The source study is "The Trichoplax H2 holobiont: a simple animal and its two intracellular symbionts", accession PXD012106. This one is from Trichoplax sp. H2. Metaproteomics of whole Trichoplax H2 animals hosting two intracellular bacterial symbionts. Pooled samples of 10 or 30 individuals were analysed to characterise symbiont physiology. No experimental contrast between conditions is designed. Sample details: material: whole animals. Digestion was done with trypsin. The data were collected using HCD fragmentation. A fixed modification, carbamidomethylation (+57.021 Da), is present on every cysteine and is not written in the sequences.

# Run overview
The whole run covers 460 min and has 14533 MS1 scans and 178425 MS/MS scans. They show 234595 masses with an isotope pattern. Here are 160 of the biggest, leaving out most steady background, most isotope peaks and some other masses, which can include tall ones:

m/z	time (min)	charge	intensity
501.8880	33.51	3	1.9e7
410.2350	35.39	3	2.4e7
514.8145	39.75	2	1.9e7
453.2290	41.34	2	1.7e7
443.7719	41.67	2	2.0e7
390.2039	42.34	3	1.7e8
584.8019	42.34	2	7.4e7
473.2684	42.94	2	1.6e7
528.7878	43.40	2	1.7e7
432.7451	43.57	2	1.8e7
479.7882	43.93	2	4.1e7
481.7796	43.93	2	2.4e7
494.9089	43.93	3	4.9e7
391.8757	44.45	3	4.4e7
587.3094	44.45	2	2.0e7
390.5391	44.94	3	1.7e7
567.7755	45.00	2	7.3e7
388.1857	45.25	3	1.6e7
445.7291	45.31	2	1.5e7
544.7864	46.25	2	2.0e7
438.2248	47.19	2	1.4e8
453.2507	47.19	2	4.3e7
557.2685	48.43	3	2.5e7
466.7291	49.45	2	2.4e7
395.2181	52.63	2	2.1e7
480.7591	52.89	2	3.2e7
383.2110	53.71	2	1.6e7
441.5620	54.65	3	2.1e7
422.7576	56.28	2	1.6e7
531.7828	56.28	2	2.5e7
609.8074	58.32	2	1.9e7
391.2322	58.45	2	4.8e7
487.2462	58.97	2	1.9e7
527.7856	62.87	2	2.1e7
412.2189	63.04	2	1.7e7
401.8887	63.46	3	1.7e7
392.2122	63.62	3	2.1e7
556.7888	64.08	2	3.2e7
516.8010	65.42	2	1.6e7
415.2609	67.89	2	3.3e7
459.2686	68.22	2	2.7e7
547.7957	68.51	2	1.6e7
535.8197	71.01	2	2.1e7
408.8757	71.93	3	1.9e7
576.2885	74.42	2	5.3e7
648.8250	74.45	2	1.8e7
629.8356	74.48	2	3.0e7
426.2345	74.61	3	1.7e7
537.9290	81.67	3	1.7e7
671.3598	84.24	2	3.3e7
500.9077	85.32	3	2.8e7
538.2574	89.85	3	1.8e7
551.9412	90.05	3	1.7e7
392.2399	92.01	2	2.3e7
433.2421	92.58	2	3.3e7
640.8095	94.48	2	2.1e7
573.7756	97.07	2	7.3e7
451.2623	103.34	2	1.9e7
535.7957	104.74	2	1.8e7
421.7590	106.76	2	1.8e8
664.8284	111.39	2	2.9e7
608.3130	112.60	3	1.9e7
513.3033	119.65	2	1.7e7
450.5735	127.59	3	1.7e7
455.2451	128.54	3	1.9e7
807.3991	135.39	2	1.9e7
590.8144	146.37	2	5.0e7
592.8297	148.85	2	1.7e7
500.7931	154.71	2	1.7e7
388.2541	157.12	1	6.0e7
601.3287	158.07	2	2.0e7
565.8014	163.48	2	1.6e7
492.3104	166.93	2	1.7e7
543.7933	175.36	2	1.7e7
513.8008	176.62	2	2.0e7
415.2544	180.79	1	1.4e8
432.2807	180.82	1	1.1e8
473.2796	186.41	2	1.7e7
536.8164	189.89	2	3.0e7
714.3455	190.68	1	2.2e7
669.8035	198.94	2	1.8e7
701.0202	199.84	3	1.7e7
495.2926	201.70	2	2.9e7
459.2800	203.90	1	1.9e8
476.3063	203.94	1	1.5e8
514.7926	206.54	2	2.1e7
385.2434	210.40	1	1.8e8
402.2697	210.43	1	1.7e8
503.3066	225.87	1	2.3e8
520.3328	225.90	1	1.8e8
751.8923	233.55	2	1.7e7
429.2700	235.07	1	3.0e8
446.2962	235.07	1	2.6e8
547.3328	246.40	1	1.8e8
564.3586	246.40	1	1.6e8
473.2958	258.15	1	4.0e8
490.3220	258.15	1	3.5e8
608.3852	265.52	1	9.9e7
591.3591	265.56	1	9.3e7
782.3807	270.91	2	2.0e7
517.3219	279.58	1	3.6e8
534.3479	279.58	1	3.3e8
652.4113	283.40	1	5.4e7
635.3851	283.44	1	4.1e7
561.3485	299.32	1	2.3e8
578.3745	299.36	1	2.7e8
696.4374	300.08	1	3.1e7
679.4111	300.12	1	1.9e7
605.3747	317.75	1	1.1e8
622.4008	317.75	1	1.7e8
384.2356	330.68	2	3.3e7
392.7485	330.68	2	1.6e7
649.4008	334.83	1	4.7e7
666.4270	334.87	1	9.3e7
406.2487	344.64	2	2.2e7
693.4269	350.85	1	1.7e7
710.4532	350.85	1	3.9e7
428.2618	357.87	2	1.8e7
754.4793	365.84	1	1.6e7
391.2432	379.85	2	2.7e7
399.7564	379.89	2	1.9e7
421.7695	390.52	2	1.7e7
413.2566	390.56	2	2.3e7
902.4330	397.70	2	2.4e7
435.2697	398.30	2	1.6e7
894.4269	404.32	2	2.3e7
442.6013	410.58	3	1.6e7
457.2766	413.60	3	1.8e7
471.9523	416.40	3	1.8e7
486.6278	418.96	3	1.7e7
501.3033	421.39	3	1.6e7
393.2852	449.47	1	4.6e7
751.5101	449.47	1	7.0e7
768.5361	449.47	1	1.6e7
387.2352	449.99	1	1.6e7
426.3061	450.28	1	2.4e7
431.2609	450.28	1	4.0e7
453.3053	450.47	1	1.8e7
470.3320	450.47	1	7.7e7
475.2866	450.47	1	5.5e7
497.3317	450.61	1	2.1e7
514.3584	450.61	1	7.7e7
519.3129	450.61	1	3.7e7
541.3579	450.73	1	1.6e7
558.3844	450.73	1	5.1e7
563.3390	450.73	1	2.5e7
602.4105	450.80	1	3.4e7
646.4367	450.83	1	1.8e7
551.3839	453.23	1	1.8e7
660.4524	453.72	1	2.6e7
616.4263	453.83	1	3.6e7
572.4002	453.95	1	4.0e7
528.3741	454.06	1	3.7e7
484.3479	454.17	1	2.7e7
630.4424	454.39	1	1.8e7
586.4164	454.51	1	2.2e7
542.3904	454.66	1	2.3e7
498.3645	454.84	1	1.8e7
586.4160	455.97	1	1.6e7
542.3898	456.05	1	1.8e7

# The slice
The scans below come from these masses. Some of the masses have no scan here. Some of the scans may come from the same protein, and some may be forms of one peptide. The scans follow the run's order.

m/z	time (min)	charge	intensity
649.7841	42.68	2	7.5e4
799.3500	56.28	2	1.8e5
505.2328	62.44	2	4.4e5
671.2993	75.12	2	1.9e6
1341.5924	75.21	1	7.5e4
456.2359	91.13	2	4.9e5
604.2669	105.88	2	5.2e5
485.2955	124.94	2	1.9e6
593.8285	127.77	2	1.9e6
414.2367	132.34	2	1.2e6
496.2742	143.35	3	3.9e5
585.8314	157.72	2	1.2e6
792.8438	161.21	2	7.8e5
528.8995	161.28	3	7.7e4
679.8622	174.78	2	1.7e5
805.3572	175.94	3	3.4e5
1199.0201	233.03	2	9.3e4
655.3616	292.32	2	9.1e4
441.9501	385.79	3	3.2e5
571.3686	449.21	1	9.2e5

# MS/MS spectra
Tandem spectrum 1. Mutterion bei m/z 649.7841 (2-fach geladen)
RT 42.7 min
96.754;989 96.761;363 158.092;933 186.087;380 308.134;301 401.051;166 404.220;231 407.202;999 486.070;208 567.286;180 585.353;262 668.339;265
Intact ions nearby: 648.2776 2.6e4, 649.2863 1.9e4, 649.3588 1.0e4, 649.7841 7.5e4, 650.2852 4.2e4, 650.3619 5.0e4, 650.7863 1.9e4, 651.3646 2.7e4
Shortlist: {"NADSDQTYASAR": "fairly confident"}
Source protein: Peroxisomal biogenesis factor 3 (TRIADDRAFT_57948, B3S271, Trichoplax adhaerens)
Assignments: {"a2": 158.092, "b2": 186.087, "y6": 668.339, "y4": 404.220, "y5": 567.286}

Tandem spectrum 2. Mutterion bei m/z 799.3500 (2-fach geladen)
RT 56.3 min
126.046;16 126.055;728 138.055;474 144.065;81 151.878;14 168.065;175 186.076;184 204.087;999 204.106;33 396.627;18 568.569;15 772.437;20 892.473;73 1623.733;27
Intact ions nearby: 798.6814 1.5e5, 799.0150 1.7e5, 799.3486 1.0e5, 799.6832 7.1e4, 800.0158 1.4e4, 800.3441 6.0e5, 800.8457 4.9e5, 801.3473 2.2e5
Shortlist: none found

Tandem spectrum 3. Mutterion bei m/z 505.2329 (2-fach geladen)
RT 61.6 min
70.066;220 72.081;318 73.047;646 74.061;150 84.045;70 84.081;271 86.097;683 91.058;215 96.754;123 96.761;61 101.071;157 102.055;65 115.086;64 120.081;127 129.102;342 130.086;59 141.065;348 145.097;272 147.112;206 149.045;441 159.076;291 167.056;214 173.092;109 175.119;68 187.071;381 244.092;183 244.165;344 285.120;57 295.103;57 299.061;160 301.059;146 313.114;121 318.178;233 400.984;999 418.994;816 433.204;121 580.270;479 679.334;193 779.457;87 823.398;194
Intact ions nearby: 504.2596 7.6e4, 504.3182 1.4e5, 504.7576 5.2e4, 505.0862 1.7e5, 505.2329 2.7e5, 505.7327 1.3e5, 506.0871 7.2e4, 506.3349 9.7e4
Shortlist: {"ADGSVFDNGK": "confident"}
Source protein: DUF4440 domain-containing protein (TRIADDRAFT_63889, B3RW04, Trichoplax adhaerens)
Assignments: {"y5": 580.270, "b2": 187.071, "y1-H2O": 129.102, "immonium V": 72.081, "a2": 159.076, "immonium K-NH3": 84.081, "y3": 318.178, "y1": 147.112, "y8": 823.398, "y6": 679.334, "b3": 244.092, "immonium F": 120.081, "y4": 433.204, "b4-H2O": 313.114, "y1-NH3": 130.086}

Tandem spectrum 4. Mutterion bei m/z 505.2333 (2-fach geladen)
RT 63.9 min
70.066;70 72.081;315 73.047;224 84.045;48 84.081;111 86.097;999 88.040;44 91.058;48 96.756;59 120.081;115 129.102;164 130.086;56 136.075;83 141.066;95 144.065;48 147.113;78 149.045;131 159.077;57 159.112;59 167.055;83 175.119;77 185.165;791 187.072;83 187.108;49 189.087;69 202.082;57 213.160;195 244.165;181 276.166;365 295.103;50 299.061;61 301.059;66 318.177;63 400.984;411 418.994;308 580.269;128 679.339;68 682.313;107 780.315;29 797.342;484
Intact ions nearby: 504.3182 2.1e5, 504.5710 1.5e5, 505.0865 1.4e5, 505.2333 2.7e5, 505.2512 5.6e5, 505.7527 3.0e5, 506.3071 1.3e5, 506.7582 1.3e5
The same precursor as scan 3, but 2 min later. The peaks in common include that scan's b2, y1, y3, y5 and y6.
Shortlist: {"ADGSVFDNGK": "confident"}
Source protein: DUF4440 domain-containing protein (TRIADDRAFT_63889, B3RW04, Trichoplax adhaerens)
Assignments: {"immonium V": 72.081, "y1-H2O": 129.102, "y5": 580.269, "immonium F": 120.081, "immonium K-NH3": 84.081, "b2": 187.072, "y1": 147.113, "y6": 679.339, "y3": 318.177, "a2": 159.077, "y1-NH3": 130.086, "y2-NH3": 187.108, "immonium D": 88.040}

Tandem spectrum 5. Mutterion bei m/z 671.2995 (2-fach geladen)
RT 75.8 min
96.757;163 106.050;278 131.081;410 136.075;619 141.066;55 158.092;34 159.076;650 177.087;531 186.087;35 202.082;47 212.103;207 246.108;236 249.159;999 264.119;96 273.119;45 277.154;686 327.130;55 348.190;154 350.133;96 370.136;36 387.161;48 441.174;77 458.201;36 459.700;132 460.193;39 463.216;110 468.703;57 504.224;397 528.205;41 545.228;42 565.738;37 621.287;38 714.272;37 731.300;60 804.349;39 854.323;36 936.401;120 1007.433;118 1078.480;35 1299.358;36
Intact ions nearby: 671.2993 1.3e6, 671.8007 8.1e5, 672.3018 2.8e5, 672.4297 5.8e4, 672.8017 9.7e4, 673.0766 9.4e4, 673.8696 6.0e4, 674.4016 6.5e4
Shortlist: {"IYADSANSNAASAS": "confident"}
Source protein: DUF4440 domain-containing protein (TRIADDRAFT_63889, B3RW04, Trichoplax adhaerens)
Assignments: {"a2": 249.159, "b2": 277.154, "y2-H2O": 159.076, "immonium Y": 136.075, "y2": 177.087, "y1": 106.050, "y3-H2O": 246.108, "b3": 348.190, "b9": 936.401, "b10": 1007.433, "b4": 463.216, "y3": 264.119, "int(YAD)": 350.133, "int(ANSN)": 387.161, "int(NS)": 202.082, "int(SAN)": 273.119, "b8-H2O": 804.349, "b6": 621.287, "int(AN)": 186.087, "b11": 1078.480, "int(AN-CO)": 158.092}

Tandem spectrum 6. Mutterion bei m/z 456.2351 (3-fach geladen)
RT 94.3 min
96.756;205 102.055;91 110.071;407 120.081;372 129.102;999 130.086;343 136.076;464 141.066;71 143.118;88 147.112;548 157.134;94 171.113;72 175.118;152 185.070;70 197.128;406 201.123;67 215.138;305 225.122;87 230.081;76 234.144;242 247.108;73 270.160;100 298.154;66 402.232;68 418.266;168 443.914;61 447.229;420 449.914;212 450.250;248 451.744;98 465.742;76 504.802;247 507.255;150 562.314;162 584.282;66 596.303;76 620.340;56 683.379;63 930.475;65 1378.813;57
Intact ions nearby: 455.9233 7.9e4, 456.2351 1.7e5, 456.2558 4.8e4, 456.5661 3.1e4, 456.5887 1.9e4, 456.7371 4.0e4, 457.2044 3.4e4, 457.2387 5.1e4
Shortlist: not identified

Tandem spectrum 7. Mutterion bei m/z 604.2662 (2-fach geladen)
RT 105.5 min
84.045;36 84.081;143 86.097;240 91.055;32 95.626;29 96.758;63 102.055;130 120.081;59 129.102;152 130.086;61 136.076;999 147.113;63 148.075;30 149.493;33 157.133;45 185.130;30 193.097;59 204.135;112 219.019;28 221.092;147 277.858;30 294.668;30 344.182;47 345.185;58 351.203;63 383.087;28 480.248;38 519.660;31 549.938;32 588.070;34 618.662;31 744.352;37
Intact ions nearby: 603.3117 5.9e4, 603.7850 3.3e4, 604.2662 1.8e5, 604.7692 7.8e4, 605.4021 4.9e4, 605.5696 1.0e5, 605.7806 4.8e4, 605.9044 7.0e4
Shortlist: {"YGENTYEFGK": "confident"}
Source protein: GP-PDE domain-containing protein (TRIADDRAFT_56748, B3RWH2, Trichoplax adhaerens)
Assignments: {"immonium Y": 136.076, "y1-H2O": 129.102, "b2": 221.092, "immonium K-NH3": 84.081, "immonium E": 102.055, "y2": 204.135, "y1": 147.113, "y3": 351.203, "y1-NH3": 130.086, "immonium F": 120.081, "a2": 193.097, "y4": 480.248, "y6": 744.352, "immonium E-H2O": 84.045}

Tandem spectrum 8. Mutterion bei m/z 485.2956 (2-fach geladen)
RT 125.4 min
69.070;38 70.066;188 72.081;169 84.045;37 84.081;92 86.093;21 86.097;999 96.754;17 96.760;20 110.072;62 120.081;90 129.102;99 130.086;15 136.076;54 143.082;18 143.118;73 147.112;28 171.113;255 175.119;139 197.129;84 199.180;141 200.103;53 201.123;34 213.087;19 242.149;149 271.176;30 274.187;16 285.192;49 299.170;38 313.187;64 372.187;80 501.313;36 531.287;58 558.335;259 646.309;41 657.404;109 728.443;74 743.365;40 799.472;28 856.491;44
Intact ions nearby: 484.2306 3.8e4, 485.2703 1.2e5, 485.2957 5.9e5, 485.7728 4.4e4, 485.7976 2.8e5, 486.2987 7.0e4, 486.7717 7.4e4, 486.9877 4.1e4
Shortlist: {"IGAAVGNIVR": "confident"}
Source protein: GP-PDE domain-containing protein (TRIADDRAFT_56748, B3RWH2, Trichoplax adhaerens)
Assignments: {"immonium L/I": 86.097, "y5": 558.335, "b2": 171.113, "immonium V": 72.081, "b3": 242.149, "y1": 175.119, "y6": 657.404, "y7": 728.443, "a2": 143.118, "b4": 313.187, "int(GAA)": 200.103, "a4": 285.192, "y9": 856.491, "int(GAAV)": 299.170, "y4": 501.313, "y8": 799.472, "int(AA)": 143.082, "y2": 274.187}

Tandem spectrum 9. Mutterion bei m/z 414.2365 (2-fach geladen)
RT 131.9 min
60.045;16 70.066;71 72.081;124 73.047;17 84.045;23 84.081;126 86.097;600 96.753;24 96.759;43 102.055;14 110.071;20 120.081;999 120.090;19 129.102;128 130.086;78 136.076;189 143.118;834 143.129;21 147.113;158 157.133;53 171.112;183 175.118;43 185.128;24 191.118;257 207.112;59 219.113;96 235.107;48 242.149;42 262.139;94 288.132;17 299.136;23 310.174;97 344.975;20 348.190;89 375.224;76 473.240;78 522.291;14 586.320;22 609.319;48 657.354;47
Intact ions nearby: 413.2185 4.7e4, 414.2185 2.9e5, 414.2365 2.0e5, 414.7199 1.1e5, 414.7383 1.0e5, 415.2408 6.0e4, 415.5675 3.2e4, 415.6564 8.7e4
Shortlist: {"GLALYYK": "confident"}
Source protein: DUF4440 domain-containing protein (TRIADDRAFT_63889, B3RW04, Trichoplax adhaerens)
Assignments: {"a2": 143.118, "immonium L/I": 86.097, "immonium Y": 136.076, "b2": 171.112, "y1": 147.113, "y1-H2O": 129.102, "immonium K-NH3": 84.081, "y2": 310.174, "int(ALY)": 348.190, "y3": 473.240, "y1-NH3": 130.086, "int(LA-CO)": 157.133, "y5": 657.354, "b3": 242.149, "int(LA)": 185.128, "y4": 586.320}

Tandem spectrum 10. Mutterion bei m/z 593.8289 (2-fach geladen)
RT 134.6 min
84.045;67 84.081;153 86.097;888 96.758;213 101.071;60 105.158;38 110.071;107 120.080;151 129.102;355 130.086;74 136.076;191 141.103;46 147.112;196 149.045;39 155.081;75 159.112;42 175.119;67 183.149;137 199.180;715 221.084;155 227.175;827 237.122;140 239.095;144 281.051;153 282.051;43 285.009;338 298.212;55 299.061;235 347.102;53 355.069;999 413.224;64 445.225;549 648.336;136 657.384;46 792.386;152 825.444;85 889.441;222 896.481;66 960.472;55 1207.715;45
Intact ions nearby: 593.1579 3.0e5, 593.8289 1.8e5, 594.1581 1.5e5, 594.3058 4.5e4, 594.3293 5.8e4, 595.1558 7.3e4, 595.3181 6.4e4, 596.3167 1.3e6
Shortlist: {"ILAPGSPM[Oxidation]ISGK": "confident"}
Source protein: DUF4440 domain-containing protein (TRIADDRAFT_63889, B3RW04, Trichoplax adhaerens)
Assignments: {"immonium L/I": 86.097, "b2": 227.175, "a2": 199.180, "y9^2": 445.225, "y1-H2O": 129.102, "y9": 889.441, "y1": 147.112, "immonium K-NH3": 84.081, "y8": 792.386, "y6": 648.336, "y9-CH4SO": 825.444, "int(PG)": 155.081, "y1-NH3": 130.086, "b9": 896.481, "y9-CH4SO^2": 413.224, "y10": 960.472, "b3": 298.212}

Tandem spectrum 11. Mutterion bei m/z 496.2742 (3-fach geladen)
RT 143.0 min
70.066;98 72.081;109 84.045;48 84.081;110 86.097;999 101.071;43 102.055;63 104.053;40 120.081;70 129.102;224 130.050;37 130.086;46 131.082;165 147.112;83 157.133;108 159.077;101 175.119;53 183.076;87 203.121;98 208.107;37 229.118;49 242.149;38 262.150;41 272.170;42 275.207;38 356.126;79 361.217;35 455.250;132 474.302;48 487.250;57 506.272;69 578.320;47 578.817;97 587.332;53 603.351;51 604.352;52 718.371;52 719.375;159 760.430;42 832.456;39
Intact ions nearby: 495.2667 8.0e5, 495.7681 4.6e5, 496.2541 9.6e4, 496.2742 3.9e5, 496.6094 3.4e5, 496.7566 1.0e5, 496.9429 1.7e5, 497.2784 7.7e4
Shortlist: {"[Acetyl]-SALQEEIKAAEKK": "fairly confident"}
Source protein: DUF4440 domain-containing protein (TRIADDRAFT_63889, B3RW04, Trichoplax adhaerens)
Assignments: {"immonium L/I": 86.097, "y1-H2O": 129.102, "immonium K-NH3": 84.081, "y10-NH3^2": 578.817, "b2-H2O": 183.076, "y1": 147.112, "a1": 102.055, "y10^2": 587.332, "immonium E-H2O": 84.045, "y10-H2O^2": 578.320, "y1-NH3": 130.086, "immonium Q": 101.071, "int(LQ)": 242.149, "y2": 275.207, "b1": 130.050}
Apparently also in the isolation window: SAIDEIVSR (2+, m/z 495.27): b2 159.077, y1 175.119, y2 262.150, y3 361.217, y4 474.302, y5 603.351, y6 718.371

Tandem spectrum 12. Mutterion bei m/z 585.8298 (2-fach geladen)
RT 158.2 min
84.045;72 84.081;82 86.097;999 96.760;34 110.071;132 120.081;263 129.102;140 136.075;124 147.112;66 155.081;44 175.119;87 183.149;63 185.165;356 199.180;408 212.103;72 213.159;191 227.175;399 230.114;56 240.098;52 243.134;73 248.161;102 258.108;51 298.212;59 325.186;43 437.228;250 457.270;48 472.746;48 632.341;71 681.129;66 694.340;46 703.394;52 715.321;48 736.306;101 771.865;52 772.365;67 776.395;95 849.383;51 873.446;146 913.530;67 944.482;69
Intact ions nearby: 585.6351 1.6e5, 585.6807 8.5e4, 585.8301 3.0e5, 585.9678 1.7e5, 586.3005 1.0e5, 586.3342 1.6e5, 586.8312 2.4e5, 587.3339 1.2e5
Relative to scan 10, this peptide measures about 16.00 Da lighter. Recurring here: scan 10's b2, b3 and y1. Shifted by that mass, divided by the ion's charge: that scan's y6 to 632.341, y8 to 776.395, y9 to 873.446, y9^2 to 437.228, y10 to 944.482.
Shortlist: {"ILAPGSPMISGK": "fairly confident"}
Source protein: DUF4440 domain-containing protein (TRIADDRAFT_63889, B3RW04, Trichoplax adhaerens)
Assignments: {"immonium L/I": 86.097, "a2": 199.180, "b2": 227.175, "y9^2": 437.228, "y9": 873.446, "y1-H2O": 129.102, "y8": 776.395, "immonium K-NH3": 84.081, "y6": 632.341, "y10": 944.482, "y1": 147.112, "b3": 298.212, "y10^2": 472.746, "int(PG)": 155.081}

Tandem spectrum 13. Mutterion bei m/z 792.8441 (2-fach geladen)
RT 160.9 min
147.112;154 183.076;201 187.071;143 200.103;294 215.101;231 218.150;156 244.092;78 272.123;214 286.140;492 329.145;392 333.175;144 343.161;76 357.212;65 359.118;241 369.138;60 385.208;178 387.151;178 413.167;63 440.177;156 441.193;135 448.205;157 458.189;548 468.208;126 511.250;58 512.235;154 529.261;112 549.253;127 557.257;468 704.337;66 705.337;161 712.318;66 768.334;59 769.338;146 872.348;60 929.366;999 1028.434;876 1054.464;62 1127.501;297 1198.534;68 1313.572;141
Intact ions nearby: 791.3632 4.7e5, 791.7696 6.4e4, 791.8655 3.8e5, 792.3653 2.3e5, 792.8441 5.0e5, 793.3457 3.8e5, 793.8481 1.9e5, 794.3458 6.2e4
Shortlist: {"GDVDAVVGCYTDDAK": "confident"}
Source protein: DUF4440 domain-containing protein (TRIADDRAFT_63889, B3RW04, Trichoplax adhaerens)
Assignments: {"y8": 929.366, "y9": 1028.434, "b5": 458.189, "int(VDA)": 286.140, "b6": 557.257, "y10": 1127.501, "int(DV)": 215.101, "b3": 272.123, "int(VDAV)": 385.208, "b4": 387.151, "y4": 448.205, "b5-H2O": 440.177, "y2": 218.150, "y1": 147.112, "y3": 333.175, "int(DA)": 187.071, "y12": 1313.572, "y5": 549.253, "a6": 529.261, "y11": 1198.534, "y6": 712.318, "b4-H2O": 369.138, "y7": 872.348}

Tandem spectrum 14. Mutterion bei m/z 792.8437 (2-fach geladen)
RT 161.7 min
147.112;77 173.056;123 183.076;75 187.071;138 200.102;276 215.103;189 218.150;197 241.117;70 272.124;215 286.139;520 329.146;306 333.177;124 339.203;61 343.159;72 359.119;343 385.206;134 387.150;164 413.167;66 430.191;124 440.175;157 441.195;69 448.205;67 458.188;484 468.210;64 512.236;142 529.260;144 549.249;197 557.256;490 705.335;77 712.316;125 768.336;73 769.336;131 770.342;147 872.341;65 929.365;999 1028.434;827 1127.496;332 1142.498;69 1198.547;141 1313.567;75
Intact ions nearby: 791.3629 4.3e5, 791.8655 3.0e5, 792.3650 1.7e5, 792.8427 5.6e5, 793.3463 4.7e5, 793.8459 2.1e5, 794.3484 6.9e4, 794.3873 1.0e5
Same precursor as scan 13. Recurring here: that scan's y5, y6, y7, y8, y9, y10, y11 and y12.
Shortlist: {"GDVDAVVGCYTDDAK": "confident"}
Source protein: DUF4440 domain-containing protein (TRIADDRAFT_63889, B3RW04, Trichoplax adhaerens)
Assignments: {"y8": 929.365, "y9": 1028.434, "int(VDA)": 286.139, "b6": 557.256, "b5": 458.188, "y10": 1127.496, "b3": 272.124, "y5": 549.249, "y2": 218.150, "int(DV)": 215.103, "b4": 387.150, "b5-H2O": 440.175, "a6": 529.260, "y11": 1198.547, "int(DA)": 187.071, "int(VDAV)": 385.206, "y6": 712.316, "y3": 333.177, "y4-H2O": 430.191, "b2": 173.056, "y1": 147.112, "y12": 1313.567, "y4": 448.205, "y7": 872.341}

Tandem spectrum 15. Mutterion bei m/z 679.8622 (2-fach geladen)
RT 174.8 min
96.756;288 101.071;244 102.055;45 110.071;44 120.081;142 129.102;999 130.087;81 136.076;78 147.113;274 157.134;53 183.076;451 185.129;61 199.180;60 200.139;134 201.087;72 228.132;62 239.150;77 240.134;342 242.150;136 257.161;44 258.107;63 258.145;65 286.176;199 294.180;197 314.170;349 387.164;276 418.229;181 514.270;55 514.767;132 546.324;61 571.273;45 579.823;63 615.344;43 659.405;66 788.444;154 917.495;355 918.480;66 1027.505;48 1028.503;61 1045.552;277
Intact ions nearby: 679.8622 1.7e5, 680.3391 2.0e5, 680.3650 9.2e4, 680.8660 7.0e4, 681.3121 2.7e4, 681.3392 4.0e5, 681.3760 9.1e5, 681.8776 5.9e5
Shortlist: {"[Acetyl]-SALQEEIKAAEK": "confident"}
Source protein: DUF4440 domain-containing protein (TRIADDRAFT_63889, B3RW04, Trichoplax adhaerens)
Assignments: {"y1-H2O": 129.102, "b2-H2O": 183.076, "y8": 917.495, "b3": 314.170, "y9": 1045.552, "y1": 147.113, "immonium Q": 101.071, "a3": 286.176, "y4": 418.229, "y7": 788.444, "int(LQ)": 242.150, "int(KA)": 200.139, "y9-NH3^2": 514.767, "y1-NH3": 130.087, "b2": 201.087, "y6": 659.405, "y2-H2O": 258.145, "y10^2": 579.823, "int(QE)": 258.107, "y5": 546.324, "int(AL)": 185.129, "y9-H2O^2": 514.270, "int(AL-CO)": 157.134, "a1": 102.055, "b5": 571.273, "y11^2": 615.344}

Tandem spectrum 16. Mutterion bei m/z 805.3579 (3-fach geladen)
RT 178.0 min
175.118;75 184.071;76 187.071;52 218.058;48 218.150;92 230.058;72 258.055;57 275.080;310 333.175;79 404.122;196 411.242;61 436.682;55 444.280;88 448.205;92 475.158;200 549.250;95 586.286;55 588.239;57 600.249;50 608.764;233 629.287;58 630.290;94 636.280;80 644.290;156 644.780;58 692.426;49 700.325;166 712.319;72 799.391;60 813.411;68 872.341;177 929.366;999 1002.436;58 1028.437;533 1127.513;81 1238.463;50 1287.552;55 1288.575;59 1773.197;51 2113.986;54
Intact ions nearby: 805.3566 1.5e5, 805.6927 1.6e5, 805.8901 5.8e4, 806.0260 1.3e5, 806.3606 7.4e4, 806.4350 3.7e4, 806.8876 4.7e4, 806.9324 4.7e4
Relative to scan 13, this peptide measures about 829.38 Da heavier. Recurring here: that scan's y3, y4, y5, y6, y7, y8, y9 and y10. Moved by the same mass: that scan's b5 to 1287.552 (b12 here).
Shortlist: {"CNEAINKGDVDAVVGCYTDDAK": "confident"}
Source protein: DUF4440 domain-containing protein (TRIADDRAFT_63889, B3RW04, Trichoplax adhaerens)
Assignments: {"y8": 929.366, "y9": 1028.437, "b2": 275.080, "b11^2": 608.764, "b4": 475.158, "b3": 404.122, "y7": 872.341, "b12^2": 644.290, "y5": 549.250, "y2": 218.150, "y4": 448.205, "y10": 1127.513, "y3": 333.175, "y6": 712.319, "b9": 1002.436, "b5": 588.239, "b2-NH3": 258.055, "b12": 1287.552, "y7^2": 436.682, "int(DA)": 187.071, "b11-NH3^2": 600.249, "int(GC)": 218.058}

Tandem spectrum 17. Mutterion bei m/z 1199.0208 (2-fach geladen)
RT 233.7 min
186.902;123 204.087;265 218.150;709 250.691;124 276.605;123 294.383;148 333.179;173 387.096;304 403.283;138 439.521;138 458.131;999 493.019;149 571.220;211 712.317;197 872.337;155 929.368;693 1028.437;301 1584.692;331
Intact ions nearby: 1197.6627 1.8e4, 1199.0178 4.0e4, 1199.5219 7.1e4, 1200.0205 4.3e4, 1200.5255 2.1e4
Shortlist: {"CN[Ammonia-loss]EAINKGDVDAVVGCYTDDAK": "tentative"}
Source protein: DUF4440 domain-containing protein (TRIADDRAFT_63889, B3RW04, Trichoplax adhaerens), if the peptide is right
Assignments: {"b4": 458.131, "y2": 218.150, "y8": 929.368, "y15": 1584.692, "b3": 387.096, "y9": 1028.437, "b5": 571.220, "y6": 712.317, "y3": 333.179, "y7": 872.337}

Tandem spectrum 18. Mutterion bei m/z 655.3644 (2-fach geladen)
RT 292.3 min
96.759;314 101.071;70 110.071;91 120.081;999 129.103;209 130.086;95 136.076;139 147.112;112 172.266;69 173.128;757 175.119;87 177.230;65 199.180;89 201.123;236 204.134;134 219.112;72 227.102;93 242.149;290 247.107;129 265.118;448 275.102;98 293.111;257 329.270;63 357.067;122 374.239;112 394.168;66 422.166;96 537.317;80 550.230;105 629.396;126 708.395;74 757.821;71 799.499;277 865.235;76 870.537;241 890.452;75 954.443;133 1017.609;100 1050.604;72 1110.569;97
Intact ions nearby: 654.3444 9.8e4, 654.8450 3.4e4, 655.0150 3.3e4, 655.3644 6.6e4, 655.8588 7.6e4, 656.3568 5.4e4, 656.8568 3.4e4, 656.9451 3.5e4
Shortlist: {"EYFAGLAALGIGK": "confident"}
Source protein: DUF4440 domain-containing protein (TRIADDRAFT_63889, B3RW04, Trichoplax adhaerens)
Assignments: {"immonium F": 120.081, "a2": 265.118, "int(AGL)": 242.149, "y9": 799.499, "b2": 293.111, "y10": 870.537, "y1-H2O": 129.103, "immonium Y": 136.076, "y2": 204.134, "y7": 629.396, "y4": 374.239, "y1": 147.112, "b5-H2O": 550.230, "y11": 1017.609, "b2-H2O": 275.102, "b3-H2O": 422.166, "y1-NH3": 130.086, "int(FA)": 219.112}

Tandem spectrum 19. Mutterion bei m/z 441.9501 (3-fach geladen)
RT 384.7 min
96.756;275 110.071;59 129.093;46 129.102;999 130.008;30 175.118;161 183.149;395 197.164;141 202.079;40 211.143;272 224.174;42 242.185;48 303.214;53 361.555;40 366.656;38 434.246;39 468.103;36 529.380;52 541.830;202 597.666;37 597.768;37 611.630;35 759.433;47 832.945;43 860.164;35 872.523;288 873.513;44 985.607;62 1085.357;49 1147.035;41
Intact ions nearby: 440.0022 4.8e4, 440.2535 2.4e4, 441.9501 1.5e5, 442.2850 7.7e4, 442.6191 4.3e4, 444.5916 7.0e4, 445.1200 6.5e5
Shortlist: {"KLPLLDDILKR": "confident"}
Source protein: GP-PDE domain-containing protein (TRIADDRAFT_56748, B3RWH2, Trichoplax adhaerens)
Assignments: {"y7": 872.523, "y9^2": 541.830, "y1": 175.118, "y8": 985.607, "y2": 303.214, "y4": 529.380, "b2": 242.185, "y6": 759.433, "b2-H2O": 224.174, "y9^3": 361.555}

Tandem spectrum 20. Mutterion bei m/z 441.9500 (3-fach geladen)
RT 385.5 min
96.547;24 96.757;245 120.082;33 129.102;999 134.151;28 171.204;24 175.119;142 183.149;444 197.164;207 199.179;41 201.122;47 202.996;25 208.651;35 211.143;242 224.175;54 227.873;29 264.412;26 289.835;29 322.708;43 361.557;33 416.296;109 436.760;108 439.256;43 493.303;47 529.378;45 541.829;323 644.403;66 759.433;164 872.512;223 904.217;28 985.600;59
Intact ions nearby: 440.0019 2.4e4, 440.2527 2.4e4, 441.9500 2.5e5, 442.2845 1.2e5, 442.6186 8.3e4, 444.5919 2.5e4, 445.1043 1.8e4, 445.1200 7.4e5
Same precursor as scan 19. Shared peaks include scan 19's y1, y4, y6, y7, y8, y9^2 and y9^3.
Shortlist: {"KLPLLDDILKR": "confident"}
Source protein: GP-PDE domain-containing protein (TRIADDRAFT_56748, B3RWH2, Trichoplax adhaerens)
Assignments: {"y9^2": 541.829, "y7": 872.512, "y6": 759.433, "y1": 175.119, "y3": 416.296, "y7^2": 436.760, "y5": 644.403, "y8": 985.600, "b2-H2O": 224.175, "y8^2": 493.303, "y4": 529.378, "y5^2": 322.708, "int(PLLD)": 439.256, "y3^2": 208.651, "y9^3": 361.557}

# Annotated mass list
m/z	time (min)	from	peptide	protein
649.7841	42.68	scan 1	NADSDQTYASAR	Peroxisomal biogenesis factor 3 (B3S271)
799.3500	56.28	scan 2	unlabelled	-
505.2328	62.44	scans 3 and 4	ADGSVFDNGK	DUF4440 domain-containing protein (B3RW04)
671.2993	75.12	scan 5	IYADSANSNAASAS	DUF4440 domain-containing protein (B3RW04)
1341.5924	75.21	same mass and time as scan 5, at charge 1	IYADSANSNAASAS	DUF4440 domain-containing protein (B3RW04)
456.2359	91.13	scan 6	unlabelled	-
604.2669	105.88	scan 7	YGENTYEFGK	GP-PDE domain-containing protein (B3RWH2)
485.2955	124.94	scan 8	IGAAVGNIVR	GP-PDE domain-containing protein (B3RWH2)
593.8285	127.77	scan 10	ILAPGSPM[Oxidation]ISGK	DUF4440 domain-containing protein (B3RW04)
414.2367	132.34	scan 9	GLALYYK	DUF4440 domain-containing protein (B3RW04)
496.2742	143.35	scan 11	[Acetyl]-SALQEEIKAAEKK	DUF4440 domain-containing protein (B3RW04)
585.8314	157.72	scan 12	ILAPGSPMISGK	DUF4440 domain-containing protein (B3RW04)
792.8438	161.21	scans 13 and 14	GDVDAVVGCYTDDAK	DUF4440 domain-containing protein (B3RW04)
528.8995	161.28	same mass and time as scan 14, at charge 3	GDVDAVVGCYTDDAK	DUF4440 domain-containing protein (B3RW04)
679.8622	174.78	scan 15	[Acetyl]-SALQEEIKAAEK	DUF4440 domain-containing protein (B3RW04)
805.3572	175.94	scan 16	CNEAINKGDVDAVVGCYTDDAK	DUF4440 domain-containing protein (B3RW04)
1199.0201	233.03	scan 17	CN[Ammonia-loss]EAINKGDVDAVVGCYTDDAK (only a guess)	DUF4440 domain-containing protein (B3RW04), if the peptide is right
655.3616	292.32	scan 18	EYFAGLAALGIGK	DUF4440 domain-containing protein (B3RW04)
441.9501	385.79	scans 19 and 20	KLPLLDDILKR	GP-PDE domain-containing protein (B3RWH2)
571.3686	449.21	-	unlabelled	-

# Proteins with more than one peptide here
- Scans 3, 4, 5, 9, 10, 11, 12, 13, 14, 15, 16 and 18: 9 peptides of DUF4440 domain-containing protein (TRIADDRAFT_63889, B3RW04, Trichoplax adhaerens). These scans cover residues 2-48, 53-65, 91-107 and 114-127 of its 127 residues. Scan 17 may belong here too.
- Scans 7, 8, 19 and 20: 3 peptides of GP-PDE domain-containing protein (TRIADDRAFT_56748, B3RWH2, Trichoplax adhaerens). These scans cover residues 135-144, 147-157 and 186-195 of its 501 residues.